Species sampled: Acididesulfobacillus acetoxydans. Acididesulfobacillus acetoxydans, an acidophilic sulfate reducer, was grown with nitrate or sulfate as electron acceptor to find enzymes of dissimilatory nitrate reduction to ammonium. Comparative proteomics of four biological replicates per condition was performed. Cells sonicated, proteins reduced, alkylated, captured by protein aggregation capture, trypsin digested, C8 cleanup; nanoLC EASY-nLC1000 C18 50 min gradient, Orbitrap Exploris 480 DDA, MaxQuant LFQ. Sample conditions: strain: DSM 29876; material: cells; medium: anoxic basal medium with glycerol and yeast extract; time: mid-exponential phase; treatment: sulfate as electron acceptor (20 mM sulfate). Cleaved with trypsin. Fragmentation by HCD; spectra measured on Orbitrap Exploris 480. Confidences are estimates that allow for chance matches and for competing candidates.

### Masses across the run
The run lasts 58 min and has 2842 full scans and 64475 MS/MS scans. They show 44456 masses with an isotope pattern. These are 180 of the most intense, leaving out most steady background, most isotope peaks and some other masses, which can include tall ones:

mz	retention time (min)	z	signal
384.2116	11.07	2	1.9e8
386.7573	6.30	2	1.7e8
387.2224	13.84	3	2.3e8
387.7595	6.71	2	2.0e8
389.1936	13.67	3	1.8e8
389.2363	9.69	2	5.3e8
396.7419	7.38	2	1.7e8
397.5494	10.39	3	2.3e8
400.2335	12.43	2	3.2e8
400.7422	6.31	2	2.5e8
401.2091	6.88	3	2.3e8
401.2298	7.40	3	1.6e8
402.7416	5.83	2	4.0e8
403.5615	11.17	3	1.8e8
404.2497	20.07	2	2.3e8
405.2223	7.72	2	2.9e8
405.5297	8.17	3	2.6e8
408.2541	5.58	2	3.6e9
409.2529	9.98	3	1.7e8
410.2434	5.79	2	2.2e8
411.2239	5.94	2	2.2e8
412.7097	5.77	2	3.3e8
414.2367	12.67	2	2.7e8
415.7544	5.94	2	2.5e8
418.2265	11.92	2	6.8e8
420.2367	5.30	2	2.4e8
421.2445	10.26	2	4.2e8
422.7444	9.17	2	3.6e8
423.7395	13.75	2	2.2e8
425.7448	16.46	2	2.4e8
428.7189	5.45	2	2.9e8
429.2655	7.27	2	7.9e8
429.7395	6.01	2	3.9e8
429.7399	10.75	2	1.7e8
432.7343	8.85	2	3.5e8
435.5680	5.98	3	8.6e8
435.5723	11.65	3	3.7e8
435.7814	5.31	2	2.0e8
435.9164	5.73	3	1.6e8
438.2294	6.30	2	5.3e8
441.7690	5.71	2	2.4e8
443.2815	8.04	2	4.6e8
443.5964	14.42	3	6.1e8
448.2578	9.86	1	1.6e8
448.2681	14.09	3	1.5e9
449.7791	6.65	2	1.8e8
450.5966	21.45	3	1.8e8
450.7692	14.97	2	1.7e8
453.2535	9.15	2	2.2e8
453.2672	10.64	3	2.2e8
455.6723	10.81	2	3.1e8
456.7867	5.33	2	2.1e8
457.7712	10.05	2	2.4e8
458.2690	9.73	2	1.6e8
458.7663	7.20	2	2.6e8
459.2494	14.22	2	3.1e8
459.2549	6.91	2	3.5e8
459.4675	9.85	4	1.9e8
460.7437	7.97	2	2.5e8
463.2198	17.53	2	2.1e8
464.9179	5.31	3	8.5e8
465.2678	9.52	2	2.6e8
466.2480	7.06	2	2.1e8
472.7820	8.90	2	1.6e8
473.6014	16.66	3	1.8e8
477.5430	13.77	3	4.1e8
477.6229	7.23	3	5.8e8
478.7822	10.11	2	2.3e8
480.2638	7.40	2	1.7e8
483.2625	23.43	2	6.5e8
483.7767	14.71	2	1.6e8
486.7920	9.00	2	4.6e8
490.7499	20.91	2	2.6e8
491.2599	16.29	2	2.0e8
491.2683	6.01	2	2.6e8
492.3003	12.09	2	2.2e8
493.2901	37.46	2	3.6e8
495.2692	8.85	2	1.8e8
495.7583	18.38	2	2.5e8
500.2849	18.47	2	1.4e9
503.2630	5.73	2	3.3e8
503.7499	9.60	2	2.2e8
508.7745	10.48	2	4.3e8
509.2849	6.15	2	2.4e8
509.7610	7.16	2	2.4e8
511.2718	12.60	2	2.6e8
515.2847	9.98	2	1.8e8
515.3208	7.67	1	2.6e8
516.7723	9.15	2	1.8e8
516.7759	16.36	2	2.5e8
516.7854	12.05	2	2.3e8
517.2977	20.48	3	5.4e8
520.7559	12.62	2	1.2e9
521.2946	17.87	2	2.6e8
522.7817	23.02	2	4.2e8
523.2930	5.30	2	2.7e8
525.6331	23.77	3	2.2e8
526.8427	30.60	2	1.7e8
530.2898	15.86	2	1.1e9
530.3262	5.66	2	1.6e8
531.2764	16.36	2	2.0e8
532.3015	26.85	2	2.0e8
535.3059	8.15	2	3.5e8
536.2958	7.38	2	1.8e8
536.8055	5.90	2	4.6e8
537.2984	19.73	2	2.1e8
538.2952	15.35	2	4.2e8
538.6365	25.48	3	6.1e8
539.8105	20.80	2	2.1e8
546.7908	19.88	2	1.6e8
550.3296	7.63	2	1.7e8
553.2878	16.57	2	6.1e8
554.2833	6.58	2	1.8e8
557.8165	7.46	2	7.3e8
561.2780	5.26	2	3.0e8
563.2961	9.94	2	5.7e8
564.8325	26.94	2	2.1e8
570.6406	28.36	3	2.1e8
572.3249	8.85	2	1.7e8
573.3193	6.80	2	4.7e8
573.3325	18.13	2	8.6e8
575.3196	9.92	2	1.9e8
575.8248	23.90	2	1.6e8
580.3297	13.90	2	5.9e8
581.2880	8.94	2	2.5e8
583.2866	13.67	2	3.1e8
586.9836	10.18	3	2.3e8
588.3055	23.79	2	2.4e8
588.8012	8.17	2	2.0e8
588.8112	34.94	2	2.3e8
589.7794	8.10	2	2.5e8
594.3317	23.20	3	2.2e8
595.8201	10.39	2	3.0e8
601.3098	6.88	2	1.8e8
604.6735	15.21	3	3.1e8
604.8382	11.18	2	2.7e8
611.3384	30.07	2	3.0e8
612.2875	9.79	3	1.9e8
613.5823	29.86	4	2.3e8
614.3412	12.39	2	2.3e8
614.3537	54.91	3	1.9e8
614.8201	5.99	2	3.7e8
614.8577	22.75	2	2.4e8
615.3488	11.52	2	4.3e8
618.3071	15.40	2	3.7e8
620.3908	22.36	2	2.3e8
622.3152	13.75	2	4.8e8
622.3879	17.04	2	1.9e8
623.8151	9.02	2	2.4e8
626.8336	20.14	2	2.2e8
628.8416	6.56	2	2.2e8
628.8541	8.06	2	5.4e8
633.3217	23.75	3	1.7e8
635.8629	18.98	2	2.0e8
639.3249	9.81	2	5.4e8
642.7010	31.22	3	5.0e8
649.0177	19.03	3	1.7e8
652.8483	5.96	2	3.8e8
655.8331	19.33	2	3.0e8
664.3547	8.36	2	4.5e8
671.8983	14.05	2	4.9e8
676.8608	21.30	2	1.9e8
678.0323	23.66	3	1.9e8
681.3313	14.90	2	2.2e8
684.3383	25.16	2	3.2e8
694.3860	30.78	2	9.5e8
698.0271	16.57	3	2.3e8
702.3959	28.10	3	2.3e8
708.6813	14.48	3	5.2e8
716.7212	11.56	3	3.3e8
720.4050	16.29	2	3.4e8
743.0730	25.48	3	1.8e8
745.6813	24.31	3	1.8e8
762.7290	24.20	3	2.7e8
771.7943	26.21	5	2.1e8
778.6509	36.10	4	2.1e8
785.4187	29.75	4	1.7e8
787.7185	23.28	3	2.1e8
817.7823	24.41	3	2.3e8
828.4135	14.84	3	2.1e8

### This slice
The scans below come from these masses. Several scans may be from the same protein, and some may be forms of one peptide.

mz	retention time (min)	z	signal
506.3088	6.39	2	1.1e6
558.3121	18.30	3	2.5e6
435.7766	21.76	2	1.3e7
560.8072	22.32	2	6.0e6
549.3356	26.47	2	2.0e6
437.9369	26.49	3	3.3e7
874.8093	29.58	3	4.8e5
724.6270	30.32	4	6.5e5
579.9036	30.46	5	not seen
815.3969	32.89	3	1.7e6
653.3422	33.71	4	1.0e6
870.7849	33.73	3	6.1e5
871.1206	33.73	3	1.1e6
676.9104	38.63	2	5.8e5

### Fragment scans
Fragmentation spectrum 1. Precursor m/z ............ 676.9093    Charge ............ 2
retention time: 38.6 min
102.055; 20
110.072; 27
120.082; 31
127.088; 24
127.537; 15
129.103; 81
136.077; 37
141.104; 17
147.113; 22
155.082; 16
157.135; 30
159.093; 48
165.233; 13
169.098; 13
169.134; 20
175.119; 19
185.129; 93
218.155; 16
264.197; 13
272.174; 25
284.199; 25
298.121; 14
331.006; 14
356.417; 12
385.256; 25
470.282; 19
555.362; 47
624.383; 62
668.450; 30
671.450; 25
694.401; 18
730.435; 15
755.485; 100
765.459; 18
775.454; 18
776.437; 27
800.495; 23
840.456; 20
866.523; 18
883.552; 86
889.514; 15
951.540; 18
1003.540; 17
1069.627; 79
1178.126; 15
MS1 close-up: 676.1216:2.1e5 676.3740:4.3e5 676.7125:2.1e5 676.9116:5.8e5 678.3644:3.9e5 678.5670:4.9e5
Interpreted peaks: 157.135 -> a2; 159.093 -> imm W; 175.119 -> y1; 185.129 -> b2; 272.174 -> y2; 284.199 -> b3; 385.256 -> y3; 470.282 -> b4; 555.362 -> y5; 668.450 -> y6; 755.485 -> y7; 866.523 -> y8-NH3; 883.552 -> y8; 951.540 -> b9-NH3; 1069.627 -> y9
What it could be: {"IAVWQSLGILPR": "secure"}

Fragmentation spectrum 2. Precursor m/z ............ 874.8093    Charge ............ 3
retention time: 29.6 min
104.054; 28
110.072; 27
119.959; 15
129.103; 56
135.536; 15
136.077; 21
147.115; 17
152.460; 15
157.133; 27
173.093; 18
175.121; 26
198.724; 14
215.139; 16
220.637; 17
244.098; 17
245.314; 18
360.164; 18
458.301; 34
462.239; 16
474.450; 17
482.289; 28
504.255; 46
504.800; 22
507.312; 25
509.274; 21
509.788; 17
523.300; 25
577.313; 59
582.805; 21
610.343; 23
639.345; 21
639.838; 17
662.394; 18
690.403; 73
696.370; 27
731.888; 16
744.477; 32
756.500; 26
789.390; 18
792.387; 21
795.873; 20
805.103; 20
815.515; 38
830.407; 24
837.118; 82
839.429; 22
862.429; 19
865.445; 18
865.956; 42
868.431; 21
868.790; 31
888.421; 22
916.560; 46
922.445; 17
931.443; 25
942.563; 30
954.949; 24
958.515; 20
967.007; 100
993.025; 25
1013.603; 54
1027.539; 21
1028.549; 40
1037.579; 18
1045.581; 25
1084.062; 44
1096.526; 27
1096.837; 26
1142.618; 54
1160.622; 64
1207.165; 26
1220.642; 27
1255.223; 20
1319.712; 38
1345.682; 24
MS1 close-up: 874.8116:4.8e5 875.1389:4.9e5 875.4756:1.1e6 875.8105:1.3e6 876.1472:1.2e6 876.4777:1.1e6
Interpreted peaks: 110.072 -> imm H; 129.103 -> y1-H2O; 147.115 -> y1; 509.274 -> b10-H2O 2+; 523.300 -> y9 2+; 577.313 -> b6; 639.345 -> b12 2+; 690.403 -> b7; 696.370 -> b13 2+; 731.888 -> b14 2+; 744.477 -> y6; 789.390 -> b15 2+; 815.515 -> y7; 868.790 -> precursor-H2O 3+; 916.560 -> y8; 931.443 -> b18-NH3 2+; 967.007 -> y17 2+; 1045.581 -> y9; 1142.618 -> y20 2+; 1160.622 -> y10; 1345.682 -> y12
What it could be: {"IPGATHIPFTLENADETAQTIVRK": "probable"}
Further peaks fit a co-eluting peptide: AIGVEVAHGGSILDYEAADGKLPLTK [z=3] - 458.301 -> y4; 756.500 -> y7; 942.563 -> y9; 1013.603 -> y10

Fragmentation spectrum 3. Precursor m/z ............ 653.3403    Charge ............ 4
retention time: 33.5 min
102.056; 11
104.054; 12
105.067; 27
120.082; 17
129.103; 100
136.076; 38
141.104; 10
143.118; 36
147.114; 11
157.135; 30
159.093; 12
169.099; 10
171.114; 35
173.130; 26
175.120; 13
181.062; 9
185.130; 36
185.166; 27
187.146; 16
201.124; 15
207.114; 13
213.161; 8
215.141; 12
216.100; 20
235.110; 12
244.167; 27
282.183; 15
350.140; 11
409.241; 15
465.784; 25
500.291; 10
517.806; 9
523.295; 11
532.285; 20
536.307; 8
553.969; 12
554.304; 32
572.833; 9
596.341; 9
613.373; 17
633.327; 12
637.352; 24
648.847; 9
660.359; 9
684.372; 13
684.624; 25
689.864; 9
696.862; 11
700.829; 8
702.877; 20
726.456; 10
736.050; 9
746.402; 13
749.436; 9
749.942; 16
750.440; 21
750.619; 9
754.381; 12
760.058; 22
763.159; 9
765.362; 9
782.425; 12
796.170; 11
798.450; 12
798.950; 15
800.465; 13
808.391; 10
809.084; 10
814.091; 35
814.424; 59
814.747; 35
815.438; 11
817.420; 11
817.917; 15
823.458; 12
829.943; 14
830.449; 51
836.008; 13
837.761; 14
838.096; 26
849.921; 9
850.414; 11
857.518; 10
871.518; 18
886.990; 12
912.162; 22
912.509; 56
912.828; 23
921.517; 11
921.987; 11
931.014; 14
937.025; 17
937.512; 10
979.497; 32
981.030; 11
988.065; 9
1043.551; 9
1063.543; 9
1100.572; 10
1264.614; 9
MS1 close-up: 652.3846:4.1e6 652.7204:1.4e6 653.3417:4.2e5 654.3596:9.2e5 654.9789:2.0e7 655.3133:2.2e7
Interpreted peaks: 104.054 -> imm M; 129.103 -> y1-H2O; 136.076 -> imm Y; 143.118 -> a2; 147.114 -> y1; 159.093 -> imm W; 171.114 -> b2; 244.167 -> y2; 500.291 -> y5; 596.341 -> y6-NH3; 613.373 -> y6; 648.847 -> precursor-H2O 4+; 726.456 -> y7; 736.050 -> y19 3+; 814.091 -> y21 3+; 814.424 -> y21 3+ 13C; 837.761 -> y22 3+; 838.096 -> y22 3+ 13C; 849.921 -> b15 2+; 937.025 -> y16 2+
What it could be: {"VAYADMSNHSRQPLQWLLANAPK": "probable"}

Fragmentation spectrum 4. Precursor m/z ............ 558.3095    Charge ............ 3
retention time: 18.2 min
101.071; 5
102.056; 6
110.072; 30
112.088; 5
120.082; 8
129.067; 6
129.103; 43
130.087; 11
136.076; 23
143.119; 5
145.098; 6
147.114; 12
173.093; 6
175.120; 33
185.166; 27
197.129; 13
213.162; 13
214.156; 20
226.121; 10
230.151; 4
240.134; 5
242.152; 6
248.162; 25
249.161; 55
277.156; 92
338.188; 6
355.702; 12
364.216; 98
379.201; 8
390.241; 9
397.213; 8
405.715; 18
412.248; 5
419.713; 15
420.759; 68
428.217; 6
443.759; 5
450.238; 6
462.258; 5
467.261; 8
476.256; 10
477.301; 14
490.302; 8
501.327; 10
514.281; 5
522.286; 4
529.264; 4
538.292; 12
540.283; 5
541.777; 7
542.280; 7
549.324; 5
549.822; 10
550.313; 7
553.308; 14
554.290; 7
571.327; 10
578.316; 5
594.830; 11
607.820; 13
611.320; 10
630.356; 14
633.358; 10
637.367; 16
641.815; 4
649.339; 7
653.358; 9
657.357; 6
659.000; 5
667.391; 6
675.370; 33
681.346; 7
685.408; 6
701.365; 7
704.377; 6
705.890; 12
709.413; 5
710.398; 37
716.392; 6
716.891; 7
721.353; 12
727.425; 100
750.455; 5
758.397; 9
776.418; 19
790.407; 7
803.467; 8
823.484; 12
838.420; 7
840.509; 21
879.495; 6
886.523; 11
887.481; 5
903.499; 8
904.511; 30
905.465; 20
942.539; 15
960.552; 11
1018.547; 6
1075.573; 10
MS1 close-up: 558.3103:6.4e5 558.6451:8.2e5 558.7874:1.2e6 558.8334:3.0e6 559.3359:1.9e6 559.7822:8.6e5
Interpreted peaks: 101.071 -> a1; 102.056 -> imm E; 129.103 -> y1-H2O; 130.087 -> y1-NH3; 147.114 -> y1; 173.093 -> y3-H2O 2+; 214.156 -> a2; 230.151 -> y2-H2O; 242.152 -> b2; 248.162 -> y2; 338.188 -> y6 2+; 397.213 -> b4-NH3; 428.217 -> int. PSKD; 467.261 -> b5-H2O; 529.264 -> int. PSKDT; 538.292 -> y10 2+; 578.316 -> y5; 594.830 -> y11 2+; 630.356 -> y12 2+; 637.367 -> b7-H2O; 657.357 -> y6-H2O; 675.370 -> y6; 704.377 -> b14-H2O 2+; 716.392 -> y14 2+; 716.891 -> y14 2+ 13C; 750.455 -> b8-H2O; 776.418 -> y7; 879.495 -> b9-H2O; 905.465 -> y8; 1018.547 -> y9; 1075.573 -> y10
What it could be: {"QIATALGLETPSKDTK": "secure"}
Further peaks fit a co-eluting peptide: KGEPQAFLM[Oxidation]GNSATGRDLAPR [z=4] - 175.120 -> y1; 540.283 -> b5; 571.327 -> y5; 611.320 -> b6; 727.425 -> y6

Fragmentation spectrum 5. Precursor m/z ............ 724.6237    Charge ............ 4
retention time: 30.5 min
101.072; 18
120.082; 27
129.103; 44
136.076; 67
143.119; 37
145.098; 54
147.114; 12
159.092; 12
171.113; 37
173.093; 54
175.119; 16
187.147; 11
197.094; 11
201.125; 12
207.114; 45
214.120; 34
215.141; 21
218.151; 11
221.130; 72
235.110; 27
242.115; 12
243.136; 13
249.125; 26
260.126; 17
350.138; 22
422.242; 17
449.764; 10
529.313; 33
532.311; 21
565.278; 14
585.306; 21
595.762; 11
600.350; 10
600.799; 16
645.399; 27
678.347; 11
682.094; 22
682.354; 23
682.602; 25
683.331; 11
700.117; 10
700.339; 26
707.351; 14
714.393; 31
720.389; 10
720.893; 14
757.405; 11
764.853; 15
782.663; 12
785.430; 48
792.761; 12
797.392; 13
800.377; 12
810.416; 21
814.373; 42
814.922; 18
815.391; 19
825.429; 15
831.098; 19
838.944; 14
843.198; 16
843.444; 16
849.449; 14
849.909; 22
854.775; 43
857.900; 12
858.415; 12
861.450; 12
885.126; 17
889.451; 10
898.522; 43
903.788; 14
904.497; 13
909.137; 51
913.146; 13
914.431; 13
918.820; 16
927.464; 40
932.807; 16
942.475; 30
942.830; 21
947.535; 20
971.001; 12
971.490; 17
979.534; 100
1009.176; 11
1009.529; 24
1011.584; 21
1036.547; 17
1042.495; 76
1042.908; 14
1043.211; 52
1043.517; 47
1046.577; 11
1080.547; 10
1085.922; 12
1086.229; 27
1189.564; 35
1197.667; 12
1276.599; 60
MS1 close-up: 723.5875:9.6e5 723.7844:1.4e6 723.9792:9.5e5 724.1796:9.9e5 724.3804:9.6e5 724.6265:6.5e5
Against scan 3, the neutral mass is about 285.13 Da heavier. Shared peaks include that scan's b2 and b15 2+. Moved by the same mass, divided by the ion's charge: that scan's y2 to 529.313 (y4 here), y5 to 785.430 (y7 here), y6 to 898.522 (y8 here), y7 to 1011.584 (y9 here), y19 3+ to 831.098 (y21 3+ here).
Interpreted peaks: 101.072 -> imm Q; 136.076 -> imm Y; 143.119 -> a2; 159.092 -> imm W; 171.113 -> b2; 175.119 -> y1; 350.138 -> int. YAD; 449.764 -> y8 2+; 529.313 -> y4; 600.350 -> y5; 714.393 -> y6; 785.430 -> y7; 792.761 -> y20 3+; 831.098 -> y21 3+; 849.909 -> b15 2+; 854.775 -> y22 3+; 898.522 -> y8; 909.137 -> y23 3+; 932.807 -> y24 3+; 1011.584 -> y9; 1197.667 -> y10
What it could be: {"VAYADMSNHSRQPLQWLLANAPKER": "secure"}
Further peaks fit a co-eluting peptide: TASFDLNDYGFAK [z=2] - 147.114 -> y1; 173.093 -> b2; 218.151 -> y2; 260.126 -> b3; 422.242 -> y4; 585.306 -> y5; 700.339 -> y6; 814.373 -> y7; 927.464 -> y8; 1042.495 -> y9; 1189.564 -> y10; 1276.599 -> y11

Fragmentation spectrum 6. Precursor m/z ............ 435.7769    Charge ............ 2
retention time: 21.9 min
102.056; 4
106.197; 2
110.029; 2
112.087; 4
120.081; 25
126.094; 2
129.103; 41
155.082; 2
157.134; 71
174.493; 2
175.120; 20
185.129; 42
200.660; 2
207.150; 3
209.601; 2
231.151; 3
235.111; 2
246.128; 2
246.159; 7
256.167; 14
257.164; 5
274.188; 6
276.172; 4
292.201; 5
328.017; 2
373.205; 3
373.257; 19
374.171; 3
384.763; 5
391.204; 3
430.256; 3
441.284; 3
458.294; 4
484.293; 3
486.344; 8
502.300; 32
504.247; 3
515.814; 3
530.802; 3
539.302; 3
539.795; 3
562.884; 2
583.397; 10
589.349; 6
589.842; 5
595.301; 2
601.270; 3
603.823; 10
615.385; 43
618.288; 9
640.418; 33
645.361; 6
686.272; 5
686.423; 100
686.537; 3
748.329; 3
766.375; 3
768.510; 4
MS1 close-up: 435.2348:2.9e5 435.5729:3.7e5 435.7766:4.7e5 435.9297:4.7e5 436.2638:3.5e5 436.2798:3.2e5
Interpreted peaks: 102.056 -> imm E; 112.087 -> imm R-NH3; 157.134 -> a2; 175.120 -> y1; 185.129 -> b2; 256.167 -> b3; 257.164 -> y2-NH3; 274.188 -> y2; 373.257 -> y3; 484.293 -> y4-H2O; 502.300 -> y4; 615.385 -> y5; 686.423 -> y6
What it could be: {"ALALEVVR": "secure"}
Further peaks fit a co-eluting peptide: KFDFKGPIVVR [z=3] - 276.172 -> b2; 486.344 -> y4; 583.397 -> y5; 640.418 -> y6; 768.510 -> y7

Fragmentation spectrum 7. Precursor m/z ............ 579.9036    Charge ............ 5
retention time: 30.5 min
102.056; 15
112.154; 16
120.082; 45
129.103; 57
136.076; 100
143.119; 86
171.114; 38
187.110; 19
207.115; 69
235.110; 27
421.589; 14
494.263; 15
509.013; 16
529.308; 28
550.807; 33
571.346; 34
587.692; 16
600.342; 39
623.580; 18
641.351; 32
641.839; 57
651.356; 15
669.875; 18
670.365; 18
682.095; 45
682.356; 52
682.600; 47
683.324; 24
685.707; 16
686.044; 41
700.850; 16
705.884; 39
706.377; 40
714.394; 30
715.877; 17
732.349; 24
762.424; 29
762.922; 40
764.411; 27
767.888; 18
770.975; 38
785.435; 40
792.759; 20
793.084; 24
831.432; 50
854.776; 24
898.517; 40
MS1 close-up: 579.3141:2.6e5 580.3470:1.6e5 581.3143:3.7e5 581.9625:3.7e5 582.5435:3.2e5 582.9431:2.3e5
Same neutral mass as scan 5, at another charge and at about the same time. Recurring here: scan 5's b2, y4, y5, y6, y7, y8, y20 3+ and y22 3+.
Interpreted peaks: 102.056 -> imm E; 136.076 -> imm Y; 143.119 -> a2; 171.114 -> b2; 529.308 -> y4; 600.342 -> y5; 714.394 -> y6; 785.435 -> y7; 792.759 -> y20 3+; 854.776 -> y22 3+; 898.517 -> y8
What it could be: {"VAYADMSNHSRQPLQWLLANAPKER": "probable"}

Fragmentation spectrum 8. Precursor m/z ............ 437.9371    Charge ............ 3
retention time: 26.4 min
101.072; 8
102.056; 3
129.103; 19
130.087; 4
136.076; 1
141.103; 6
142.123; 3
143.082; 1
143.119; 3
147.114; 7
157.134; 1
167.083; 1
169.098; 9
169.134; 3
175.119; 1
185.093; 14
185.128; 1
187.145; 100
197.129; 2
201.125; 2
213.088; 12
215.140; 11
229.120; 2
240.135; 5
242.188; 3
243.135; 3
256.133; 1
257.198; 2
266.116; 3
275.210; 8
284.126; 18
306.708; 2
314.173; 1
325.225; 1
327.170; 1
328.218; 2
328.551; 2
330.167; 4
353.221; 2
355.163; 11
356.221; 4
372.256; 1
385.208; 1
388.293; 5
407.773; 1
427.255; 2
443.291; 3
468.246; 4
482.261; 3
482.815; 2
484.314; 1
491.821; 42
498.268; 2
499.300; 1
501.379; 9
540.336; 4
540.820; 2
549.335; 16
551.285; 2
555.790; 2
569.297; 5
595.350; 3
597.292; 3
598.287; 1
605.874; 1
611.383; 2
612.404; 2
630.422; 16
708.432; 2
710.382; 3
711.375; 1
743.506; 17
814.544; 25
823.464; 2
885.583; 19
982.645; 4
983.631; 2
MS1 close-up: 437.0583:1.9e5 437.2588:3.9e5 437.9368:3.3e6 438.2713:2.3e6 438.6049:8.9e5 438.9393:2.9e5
Interpreted peaks: 102.056 -> imm E; 129.103 -> y1-H2O; 130.087 -> y1-NH3; 141.103 -> int. PA-CO; 143.082 -> int. AA; 147.114 -> y1; 157.134 -> int. AL-CO; 169.098 -> int. PA; 185.093 -> int. DP-CO; 185.128 -> int. AL; 187.145 -> a2; 197.129 -> b2-H2O; 201.125 -> int. ID-CO; 213.088 -> int. DP; 215.140 -> b2; 229.120 -> int. ID; 240.135 -> int. PAA; 242.188 -> int. LK; 243.135 -> int. LE; 257.198 -> y2-H2O; 275.210 -> y2; 284.126 -> int. DPA; 306.708 -> y5-H2O 2+; 314.173 -> int. ALE; 328.218 -> y9 3+; 330.167 -> b3; 353.221 -> int. PAAL; 355.163 -> int. DPAA; 356.221 -> int. LEL; 372.256 -> y6 2+; 385.208 -> int. AALE; 388.293 -> y3; 407.773 -> y7 2+; 427.255 -> int. ALEL; 443.291 -> y8 2+; 482.261 -> int. PAALE; 482.815 -> y9-H2O 2+; 484.314 -> int. ELLK; 491.821 -> y9 2+; 501.379 -> y4; 540.820 -> y10-NH3 2+; 549.335 -> y10 2+; 551.285 -> b6-H2O; 569.297 -> b6; 595.350 -> int. PAALEL; 605.874 -> y11 2+; 630.422 -> y5; 743.506 -> y6; 814.544 -> y7; 885.583 -> y8
What it could be: {"TIDPAALELLKK": "secure"}

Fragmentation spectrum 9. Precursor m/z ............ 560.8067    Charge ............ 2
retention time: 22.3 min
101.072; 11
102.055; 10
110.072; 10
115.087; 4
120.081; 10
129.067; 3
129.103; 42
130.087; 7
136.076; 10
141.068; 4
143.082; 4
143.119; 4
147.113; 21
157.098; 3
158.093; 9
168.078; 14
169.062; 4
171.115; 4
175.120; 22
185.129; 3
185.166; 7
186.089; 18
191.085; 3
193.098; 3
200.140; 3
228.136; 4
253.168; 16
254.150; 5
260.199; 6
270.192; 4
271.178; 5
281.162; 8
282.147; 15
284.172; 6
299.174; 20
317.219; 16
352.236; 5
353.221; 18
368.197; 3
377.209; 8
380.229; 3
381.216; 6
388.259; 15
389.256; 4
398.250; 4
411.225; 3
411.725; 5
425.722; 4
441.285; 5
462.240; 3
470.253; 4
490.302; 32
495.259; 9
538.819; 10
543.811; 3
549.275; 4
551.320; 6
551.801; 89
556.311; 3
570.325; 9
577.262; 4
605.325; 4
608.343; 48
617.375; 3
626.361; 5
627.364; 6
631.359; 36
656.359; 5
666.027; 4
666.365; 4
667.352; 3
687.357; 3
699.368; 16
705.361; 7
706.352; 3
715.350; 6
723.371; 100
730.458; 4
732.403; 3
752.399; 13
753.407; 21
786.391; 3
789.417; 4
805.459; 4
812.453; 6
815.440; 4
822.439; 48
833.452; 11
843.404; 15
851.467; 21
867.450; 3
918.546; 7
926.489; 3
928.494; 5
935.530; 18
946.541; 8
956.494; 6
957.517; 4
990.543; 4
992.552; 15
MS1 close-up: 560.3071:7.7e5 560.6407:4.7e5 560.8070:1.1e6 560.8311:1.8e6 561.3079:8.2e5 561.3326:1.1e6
Interpreted peaks: 101.072 -> a1; 129.067 -> int. AG; 129.103 -> y1-H2O; 130.087 -> y1-NH3; 136.076 -> imm Y; 143.119 -> int. GL-CO; 147.113 -> y1; 158.093 -> a2; 168.078 -> b2-H2O; 169.062 -> b2-NH3; 171.115 -> int. GL; 186.089 -> b2; 260.199 -> y2; 271.178 -> a3; 281.162 -> b3-H2O; 282.147 -> b3-NH3; 299.174 -> b3; 317.219 -> y3; 380.229 -> b4-H2O; 381.216 -> b4-NH3; 388.259 -> y4; 398.250 -> b4; 411.725 -> y8 2+; 495.259 -> b5-H2O; 551.320 -> y5; 551.801 -> precursor-H2O 2+; 608.343 -> y6; 705.361 -> y7-H2O; 706.352 -> y7-NH3; 715.350 -> b7-H2O; 723.371 -> y7; 786.391 -> b8-H2O; 822.439 -> y8; 843.404 -> b9-H2O; 935.530 -> y9; 956.494 -> b10-H2O; 992.552 -> y10
What it could be: {"QGLVDGYAGLK": "secure"}
Further peaks fit a co-eluting peptide: KAAGLEELNPSVWHK [z=3] - 200.140 -> b2; 284.172 -> y2; 441.285 -> b5; 470.253 -> y3; 570.325 -> b6; 656.359 -> y5; 699.368 -> b7; 753.407 -> y6; 812.453 -> b8; 867.450 -> y7

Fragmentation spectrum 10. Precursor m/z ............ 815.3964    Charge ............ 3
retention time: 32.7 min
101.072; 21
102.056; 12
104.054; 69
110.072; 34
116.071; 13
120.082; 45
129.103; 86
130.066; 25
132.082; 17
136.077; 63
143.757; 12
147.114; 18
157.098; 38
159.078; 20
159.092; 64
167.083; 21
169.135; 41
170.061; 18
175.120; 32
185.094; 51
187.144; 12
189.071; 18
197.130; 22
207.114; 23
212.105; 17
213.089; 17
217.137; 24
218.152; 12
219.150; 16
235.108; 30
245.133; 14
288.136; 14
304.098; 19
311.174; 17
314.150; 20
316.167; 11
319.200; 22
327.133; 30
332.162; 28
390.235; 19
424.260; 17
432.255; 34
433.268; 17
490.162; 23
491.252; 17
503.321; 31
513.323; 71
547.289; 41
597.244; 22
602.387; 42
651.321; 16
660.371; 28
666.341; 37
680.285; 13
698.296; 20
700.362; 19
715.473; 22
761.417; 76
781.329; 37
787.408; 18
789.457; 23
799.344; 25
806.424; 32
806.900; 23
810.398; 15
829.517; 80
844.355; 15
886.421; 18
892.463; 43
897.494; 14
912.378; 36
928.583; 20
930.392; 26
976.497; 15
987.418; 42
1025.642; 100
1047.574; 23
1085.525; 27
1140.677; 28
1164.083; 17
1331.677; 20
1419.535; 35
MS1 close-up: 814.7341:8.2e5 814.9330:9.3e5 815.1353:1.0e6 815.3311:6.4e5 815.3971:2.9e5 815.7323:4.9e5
Interpreted peaks: 101.072 -> imm Q; 102.056 -> a1; 104.054 -> imm M; 110.072 -> imm H; 129.103 -> y1-H2O; 147.114 -> y1; 218.152 -> y2; 304.098 -> int. GMD; 311.174 -> int. PVN; 319.200 -> y3; 390.235 -> y4; 424.260 -> int. PVNL; 503.321 -> y5; 513.323 -> y10 2+; 597.244 -> b5; 602.387 -> y6; 680.285 -> b6-H2O; 698.296 -> b6; 715.473 -> y7; 781.329 -> b7-H2O; 799.344 -> b7; 829.517 -> y8; 912.378 -> b8-H2O; 928.583 -> y9; 930.392 -> b8; 987.418 -> b9; 1025.642 -> y10; 1140.677 -> y11; 1419.535 -> b13
What it could be: {"EAMHQTTMGMDADPVNLVLATAK": "secure"}

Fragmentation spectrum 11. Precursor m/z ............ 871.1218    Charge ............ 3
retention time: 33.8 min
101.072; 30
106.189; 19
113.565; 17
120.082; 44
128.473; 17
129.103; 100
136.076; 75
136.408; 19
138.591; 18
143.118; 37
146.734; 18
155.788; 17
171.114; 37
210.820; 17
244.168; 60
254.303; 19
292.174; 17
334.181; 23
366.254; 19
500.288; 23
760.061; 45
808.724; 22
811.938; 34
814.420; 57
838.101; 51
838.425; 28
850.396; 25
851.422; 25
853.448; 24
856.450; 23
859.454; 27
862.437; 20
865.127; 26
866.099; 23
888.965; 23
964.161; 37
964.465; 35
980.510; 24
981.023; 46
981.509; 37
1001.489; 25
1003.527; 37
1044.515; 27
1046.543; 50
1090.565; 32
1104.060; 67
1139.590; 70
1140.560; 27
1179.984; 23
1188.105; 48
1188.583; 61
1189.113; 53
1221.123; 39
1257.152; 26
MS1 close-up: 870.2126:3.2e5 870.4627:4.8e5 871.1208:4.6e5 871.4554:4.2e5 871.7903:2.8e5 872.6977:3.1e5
Interpreted peaks: 101.072 -> imm Q; 129.103 -> y1-H2O; 136.076 -> imm Y; 143.118 -> a2; 171.114 -> b2; 244.168 -> y2; 334.181 -> b3; 500.288 -> y5; 760.061 -> y20 3+; 850.396 -> b15 2+; 865.127 -> precursor-H2O 3+; 981.023 -> y17 2+; 1046.543 -> y18 2+; 1104.060 -> y19 2+; 1139.590 -> y20 2+; 1140.560 -> b20-NH3 2+; 1221.123 -> y21 2+
What it could be: {"VAYADMSN[Deamidated]HSRQPLQWLLANAPK": "uncertain", "VAYADMSNHSRQPLQ[Deamidated]WLLANAPK": "outside chance", "VAYADMSNHSRQ[Deamidated]PLQWLLANAPK": "outside chance"}

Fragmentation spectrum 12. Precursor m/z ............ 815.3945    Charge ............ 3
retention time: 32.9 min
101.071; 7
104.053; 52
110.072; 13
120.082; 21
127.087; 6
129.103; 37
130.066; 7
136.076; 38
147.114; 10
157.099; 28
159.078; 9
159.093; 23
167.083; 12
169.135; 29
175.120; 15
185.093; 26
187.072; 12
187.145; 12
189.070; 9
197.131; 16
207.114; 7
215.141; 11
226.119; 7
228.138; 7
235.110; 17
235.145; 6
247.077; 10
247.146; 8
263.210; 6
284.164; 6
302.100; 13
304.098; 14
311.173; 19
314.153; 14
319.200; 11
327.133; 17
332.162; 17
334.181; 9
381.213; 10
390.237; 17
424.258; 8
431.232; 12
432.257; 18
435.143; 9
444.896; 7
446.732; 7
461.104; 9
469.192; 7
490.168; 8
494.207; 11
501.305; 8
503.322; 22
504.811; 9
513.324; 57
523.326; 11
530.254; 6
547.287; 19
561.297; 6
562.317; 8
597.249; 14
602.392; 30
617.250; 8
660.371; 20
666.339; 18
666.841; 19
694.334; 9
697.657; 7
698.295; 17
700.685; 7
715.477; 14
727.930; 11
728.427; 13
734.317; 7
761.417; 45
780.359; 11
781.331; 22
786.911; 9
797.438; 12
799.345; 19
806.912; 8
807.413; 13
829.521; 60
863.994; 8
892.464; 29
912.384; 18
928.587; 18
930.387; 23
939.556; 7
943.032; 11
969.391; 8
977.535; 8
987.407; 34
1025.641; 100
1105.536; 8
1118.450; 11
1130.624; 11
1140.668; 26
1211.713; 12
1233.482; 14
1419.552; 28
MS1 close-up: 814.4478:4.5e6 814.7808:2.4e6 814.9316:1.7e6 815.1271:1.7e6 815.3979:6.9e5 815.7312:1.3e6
Same precursor as scan 10 and at about the same time. The peaks in common include scan 10's y5, y6, y7, y8, y9, y10, y10 2+ and y11.
Interpreted peaks: 101.071 -> imm Q; 104.053 -> imm M; 110.072 -> imm H; 129.103 -> y1-H2O; 147.114 -> y1; 159.078 -> int. DA-CO; 169.135 -> int. PV-CO; 187.072 -> int. DA; 189.070 -> int. MG; 197.131 -> int. PV; 228.138 -> int. NL; 247.077 -> int. MD; 302.100 -> int. DAD; 304.098 -> int. GMD; 311.173 -> int. PVN; 319.200 -> y3; 390.237 -> y4; 424.258 -> int. PVNL; 469.192 -> b4; 494.207 -> b9 2+; 503.322 -> y5; 504.811 -> y10-NH3 2+; 513.324 -> y10 2+; 523.326 -> int. PVNLV; 597.249 -> b5; 602.392 -> y6; 698.295 -> b6; 715.477 -> y7; 781.331 -> b7-H2O; 799.345 -> b7; 829.521 -> y8; 912.384 -> b8-H2O; 928.587 -> y9; 930.387 -> b8; 969.391 -> b9-H2O; 987.407 -> b9; 1025.641 -> y10; 1118.450 -> b10; 1140.668 -> y11; 1211.713 -> y12; 1233.482 -> b11; 1419.552 -> b13
What it could be: {"EAMHQTTMGMDADPVNLVLATAK": "secure"}

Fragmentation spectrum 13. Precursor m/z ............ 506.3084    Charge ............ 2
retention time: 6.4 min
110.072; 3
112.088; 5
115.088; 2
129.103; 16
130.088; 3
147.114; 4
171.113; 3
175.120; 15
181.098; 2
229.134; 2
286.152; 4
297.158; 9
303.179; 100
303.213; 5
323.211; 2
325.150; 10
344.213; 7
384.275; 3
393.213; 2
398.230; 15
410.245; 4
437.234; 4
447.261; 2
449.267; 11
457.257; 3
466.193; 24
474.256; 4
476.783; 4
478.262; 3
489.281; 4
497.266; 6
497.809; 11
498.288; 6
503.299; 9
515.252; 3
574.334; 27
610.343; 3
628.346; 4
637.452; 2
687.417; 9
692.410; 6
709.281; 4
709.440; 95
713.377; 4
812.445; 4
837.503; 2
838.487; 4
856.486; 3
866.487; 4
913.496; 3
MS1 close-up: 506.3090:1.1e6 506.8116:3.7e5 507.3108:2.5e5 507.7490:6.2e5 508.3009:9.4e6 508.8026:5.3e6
Interpreted peaks: 112.088 -> imm R-NH3; 175.120 -> y1; 286.152 -> y2-NH3; 303.179 -> y2; 384.275 -> b3; 410.245 -> b7-H2O 2+; 628.346 -> y5; 692.410 -> b6-NH3; 709.440 -> b6; 837.503 -> b7; 866.487 -> y7-NH3
What it could be: {"KVRIPDQR": "secure"}

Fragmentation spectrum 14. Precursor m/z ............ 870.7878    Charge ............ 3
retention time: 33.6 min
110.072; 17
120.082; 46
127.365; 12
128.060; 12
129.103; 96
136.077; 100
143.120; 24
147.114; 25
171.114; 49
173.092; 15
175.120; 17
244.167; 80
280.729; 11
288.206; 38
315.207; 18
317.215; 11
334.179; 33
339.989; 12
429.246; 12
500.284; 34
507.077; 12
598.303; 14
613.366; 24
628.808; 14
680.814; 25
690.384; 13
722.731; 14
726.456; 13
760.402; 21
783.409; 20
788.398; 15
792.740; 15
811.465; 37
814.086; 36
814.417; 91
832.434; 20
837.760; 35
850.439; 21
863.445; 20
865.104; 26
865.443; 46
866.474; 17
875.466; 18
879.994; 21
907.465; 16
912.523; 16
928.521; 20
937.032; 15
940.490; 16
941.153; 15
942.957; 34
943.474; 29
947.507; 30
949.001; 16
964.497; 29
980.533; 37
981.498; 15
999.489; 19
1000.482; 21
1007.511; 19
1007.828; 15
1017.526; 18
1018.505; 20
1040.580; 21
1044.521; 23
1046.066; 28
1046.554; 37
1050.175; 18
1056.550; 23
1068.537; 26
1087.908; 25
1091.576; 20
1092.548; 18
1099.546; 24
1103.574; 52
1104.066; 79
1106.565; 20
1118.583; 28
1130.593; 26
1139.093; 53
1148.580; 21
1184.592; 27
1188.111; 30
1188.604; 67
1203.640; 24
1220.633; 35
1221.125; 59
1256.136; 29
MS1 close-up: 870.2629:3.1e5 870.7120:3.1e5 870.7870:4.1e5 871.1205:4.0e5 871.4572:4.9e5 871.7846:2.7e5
Same neutral mass as scan 3, at another charge and at about the same time. The peaks in common include that scan's y1, y2, y5, y6, y7, y16 2+, y21 3+ and y22 3+.
Interpreted peaks: 110.072 -> imm H; 129.103 -> y1-H2O; 136.077 -> imm Y; 143.120 -> a2; 147.114 -> y1; 171.114 -> b2; 244.167 -> y2; 315.207 -> y3; 334.179 -> b3; 429.246 -> y4; 500.284 -> y5; 613.366 -> y6; 680.814 -> b12 2+; 726.456 -> y7; 811.465 -> y14 2+; 814.086 -> y21 3+; 814.417 -> y21 3+ 13C; 837.760 -> y22 3+; 865.104 -> precursor-NH3 3+; 865.443 -> precursor-NH3 3+ 13C; 879.994 -> y15 2+; 912.523 -> y8; 928.521 -> y16-NH3 2+; 937.032 -> y16 2+; 942.957 -> b16 2+; 980.533 -> y17 2+; 999.489 -> b17 2+; 1040.580 -> y9; 1046.066 -> y18 2+; 1091.576 -> b19 2+; 1103.574 -> y19 2+; 1130.593 -> y20-NH3 2+; 1139.093 -> y20 2+; 1148.580 -> b20 2+; 1220.633 -> y21 2+; 1221.125 -> y21 2+ 13C; 1256.136 -> y22 2+
What it could be: {"VAYADMSNHSRQPLQWLLANAPK": "secure"}

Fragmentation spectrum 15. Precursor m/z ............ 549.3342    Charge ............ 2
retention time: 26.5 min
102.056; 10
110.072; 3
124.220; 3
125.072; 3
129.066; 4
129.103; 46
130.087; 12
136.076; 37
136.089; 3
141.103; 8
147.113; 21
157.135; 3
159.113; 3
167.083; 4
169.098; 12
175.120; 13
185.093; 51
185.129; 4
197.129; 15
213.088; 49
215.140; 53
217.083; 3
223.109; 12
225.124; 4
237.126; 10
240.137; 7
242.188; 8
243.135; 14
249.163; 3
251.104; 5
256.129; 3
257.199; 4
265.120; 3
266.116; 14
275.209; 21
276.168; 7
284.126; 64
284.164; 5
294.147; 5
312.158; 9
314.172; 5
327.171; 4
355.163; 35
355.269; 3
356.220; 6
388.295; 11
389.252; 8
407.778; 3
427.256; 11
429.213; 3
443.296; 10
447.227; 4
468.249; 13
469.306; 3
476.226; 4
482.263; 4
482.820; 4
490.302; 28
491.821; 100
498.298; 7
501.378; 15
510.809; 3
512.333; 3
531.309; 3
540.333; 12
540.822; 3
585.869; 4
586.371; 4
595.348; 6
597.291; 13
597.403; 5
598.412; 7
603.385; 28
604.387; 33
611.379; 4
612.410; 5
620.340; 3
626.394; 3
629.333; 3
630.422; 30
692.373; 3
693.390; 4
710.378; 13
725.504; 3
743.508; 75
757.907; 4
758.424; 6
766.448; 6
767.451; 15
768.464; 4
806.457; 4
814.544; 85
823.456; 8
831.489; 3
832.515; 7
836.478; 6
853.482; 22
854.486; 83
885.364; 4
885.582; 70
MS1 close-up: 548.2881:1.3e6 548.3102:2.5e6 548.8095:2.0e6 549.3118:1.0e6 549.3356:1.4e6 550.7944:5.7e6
Against scan 8, the neutral mass is about 214.14 Da lighter. The two peak together, so the shorter may have broken off the longer in the ion source. The peaks in common include scan 8's y4, y5, y6, y7, y7 2+, y8, y8 2+ and y9 2+. Moved by the same mass: scan 8's b6 to 355.163 (b4 here).
Interpreted peaks: 102.056 -> imm E; 129.103 -> y1-H2O; 130.087 -> y1-NH3; 141.103 -> int. PA-CO; 147.113 -> y1; 157.135 -> int. AL-CO; 169.098 -> int. PA; 185.093 -> a2; 185.129 -> int. AL; 213.088 -> b2; 215.140 -> int. LE-CO; 225.124 -> int. LE-H2O; 240.137 -> int. PAA; 242.188 -> int. LK; 243.135 -> int. LE; 256.129 -> a3; 257.199 -> y2-H2O; 266.116 -> b3-H2O; 275.209 -> y2; 284.126 -> b3; 314.172 -> int. ALE; 327.171 -> a4; 355.163 -> b4; 356.220 -> int. LEL; 388.295 -> y3; 407.778 -> y7 2+; 427.256 -> int. ALEL; 443.296 -> y8 2+; 468.249 -> b5; 469.306 -> int. LELL; 482.263 -> int. PAALE; 482.820 -> y9-H2O 2+; 491.821 -> y9 2+; 501.378 -> y4; 540.333 -> precursor-H2O 2+; 540.822 -> precursor-NH3 2+; 595.348 -> int. PAALEL; 597.291 -> b6; 612.410 -> y5-H2O; 630.422 -> y5; 692.373 -> b7-H2O; 710.378 -> b7; 743.508 -> y6; 814.544 -> y7; 823.456 -> b8; 885.582 -> y8
What it could be: {"DPAALELLKK": "secure"}

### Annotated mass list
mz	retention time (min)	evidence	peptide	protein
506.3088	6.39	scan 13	KVRIPDQR	Carbon monoxide dehydrogenase (A0A8S0W798)
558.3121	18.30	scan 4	QIATALGLETPSKDTK	Carbon monoxide dehydrogenase (A0A8S0W798)
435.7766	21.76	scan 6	ALALEVVR	Carbon monoxide dehydrogenase (A0A8S0W798)
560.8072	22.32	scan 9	QGLVDGYAGLK	Carbon monoxide dehydrogenase (A0A8S0W798)
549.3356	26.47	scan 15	DPAALELLKK	Carbon monoxide dehydrogenase (A0A8S0W798)
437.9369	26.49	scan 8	TIDPAALELLKK	Carbon monoxide dehydrogenase (A0A8S0W798)
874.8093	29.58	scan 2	IPGATHIPFTLENADETAQTIVRK	Carbon monoxide dehydrogenase (A0A8S0W798)
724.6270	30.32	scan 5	VAYADMSNHSRQPLQWLLANAPKER	Carbon monoxide dehydrogenase (A0A8S0W798)
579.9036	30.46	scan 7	VAYADMSNHSRQPLQWLLANAPKER	Carbon monoxide dehydrogenase (A0A8S0W798)
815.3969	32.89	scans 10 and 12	EAMHQTTMGMDADPVNLVLATAK	Carbon monoxide dehydrogenase (A0A8S0W798)
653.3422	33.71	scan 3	VAYADMSNHSRQPLQWLLANAPK	Carbon monoxide dehydrogenase (A0A8S0W798)
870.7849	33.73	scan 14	VAYADMSNHSRQPLQWLLANAPK	Carbon monoxide dehydrogenase (A0A8S0W798)
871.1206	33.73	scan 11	VAYADMSN[Deamidated]HSRQPLQWLLANAPK (site uncertain)	Carbon monoxide dehydrogenase (A0A8S0W798)
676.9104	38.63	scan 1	IAVWQSLGILPR	Carbon monoxide dehydrogenase (A0A8S0W798)

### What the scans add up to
- Scans 1, 2, 3, 4, 5, 6, 7, 8, 9, 10, 11, 12, 13, 14 and 15: 11 peptides of Carbon monoxide dehydrogenase (DEACI_1092, A0A8S0W798). These scans cover residues 6-17, 122-182, 190-223, 357-380 and 392-399 of its 635 residues.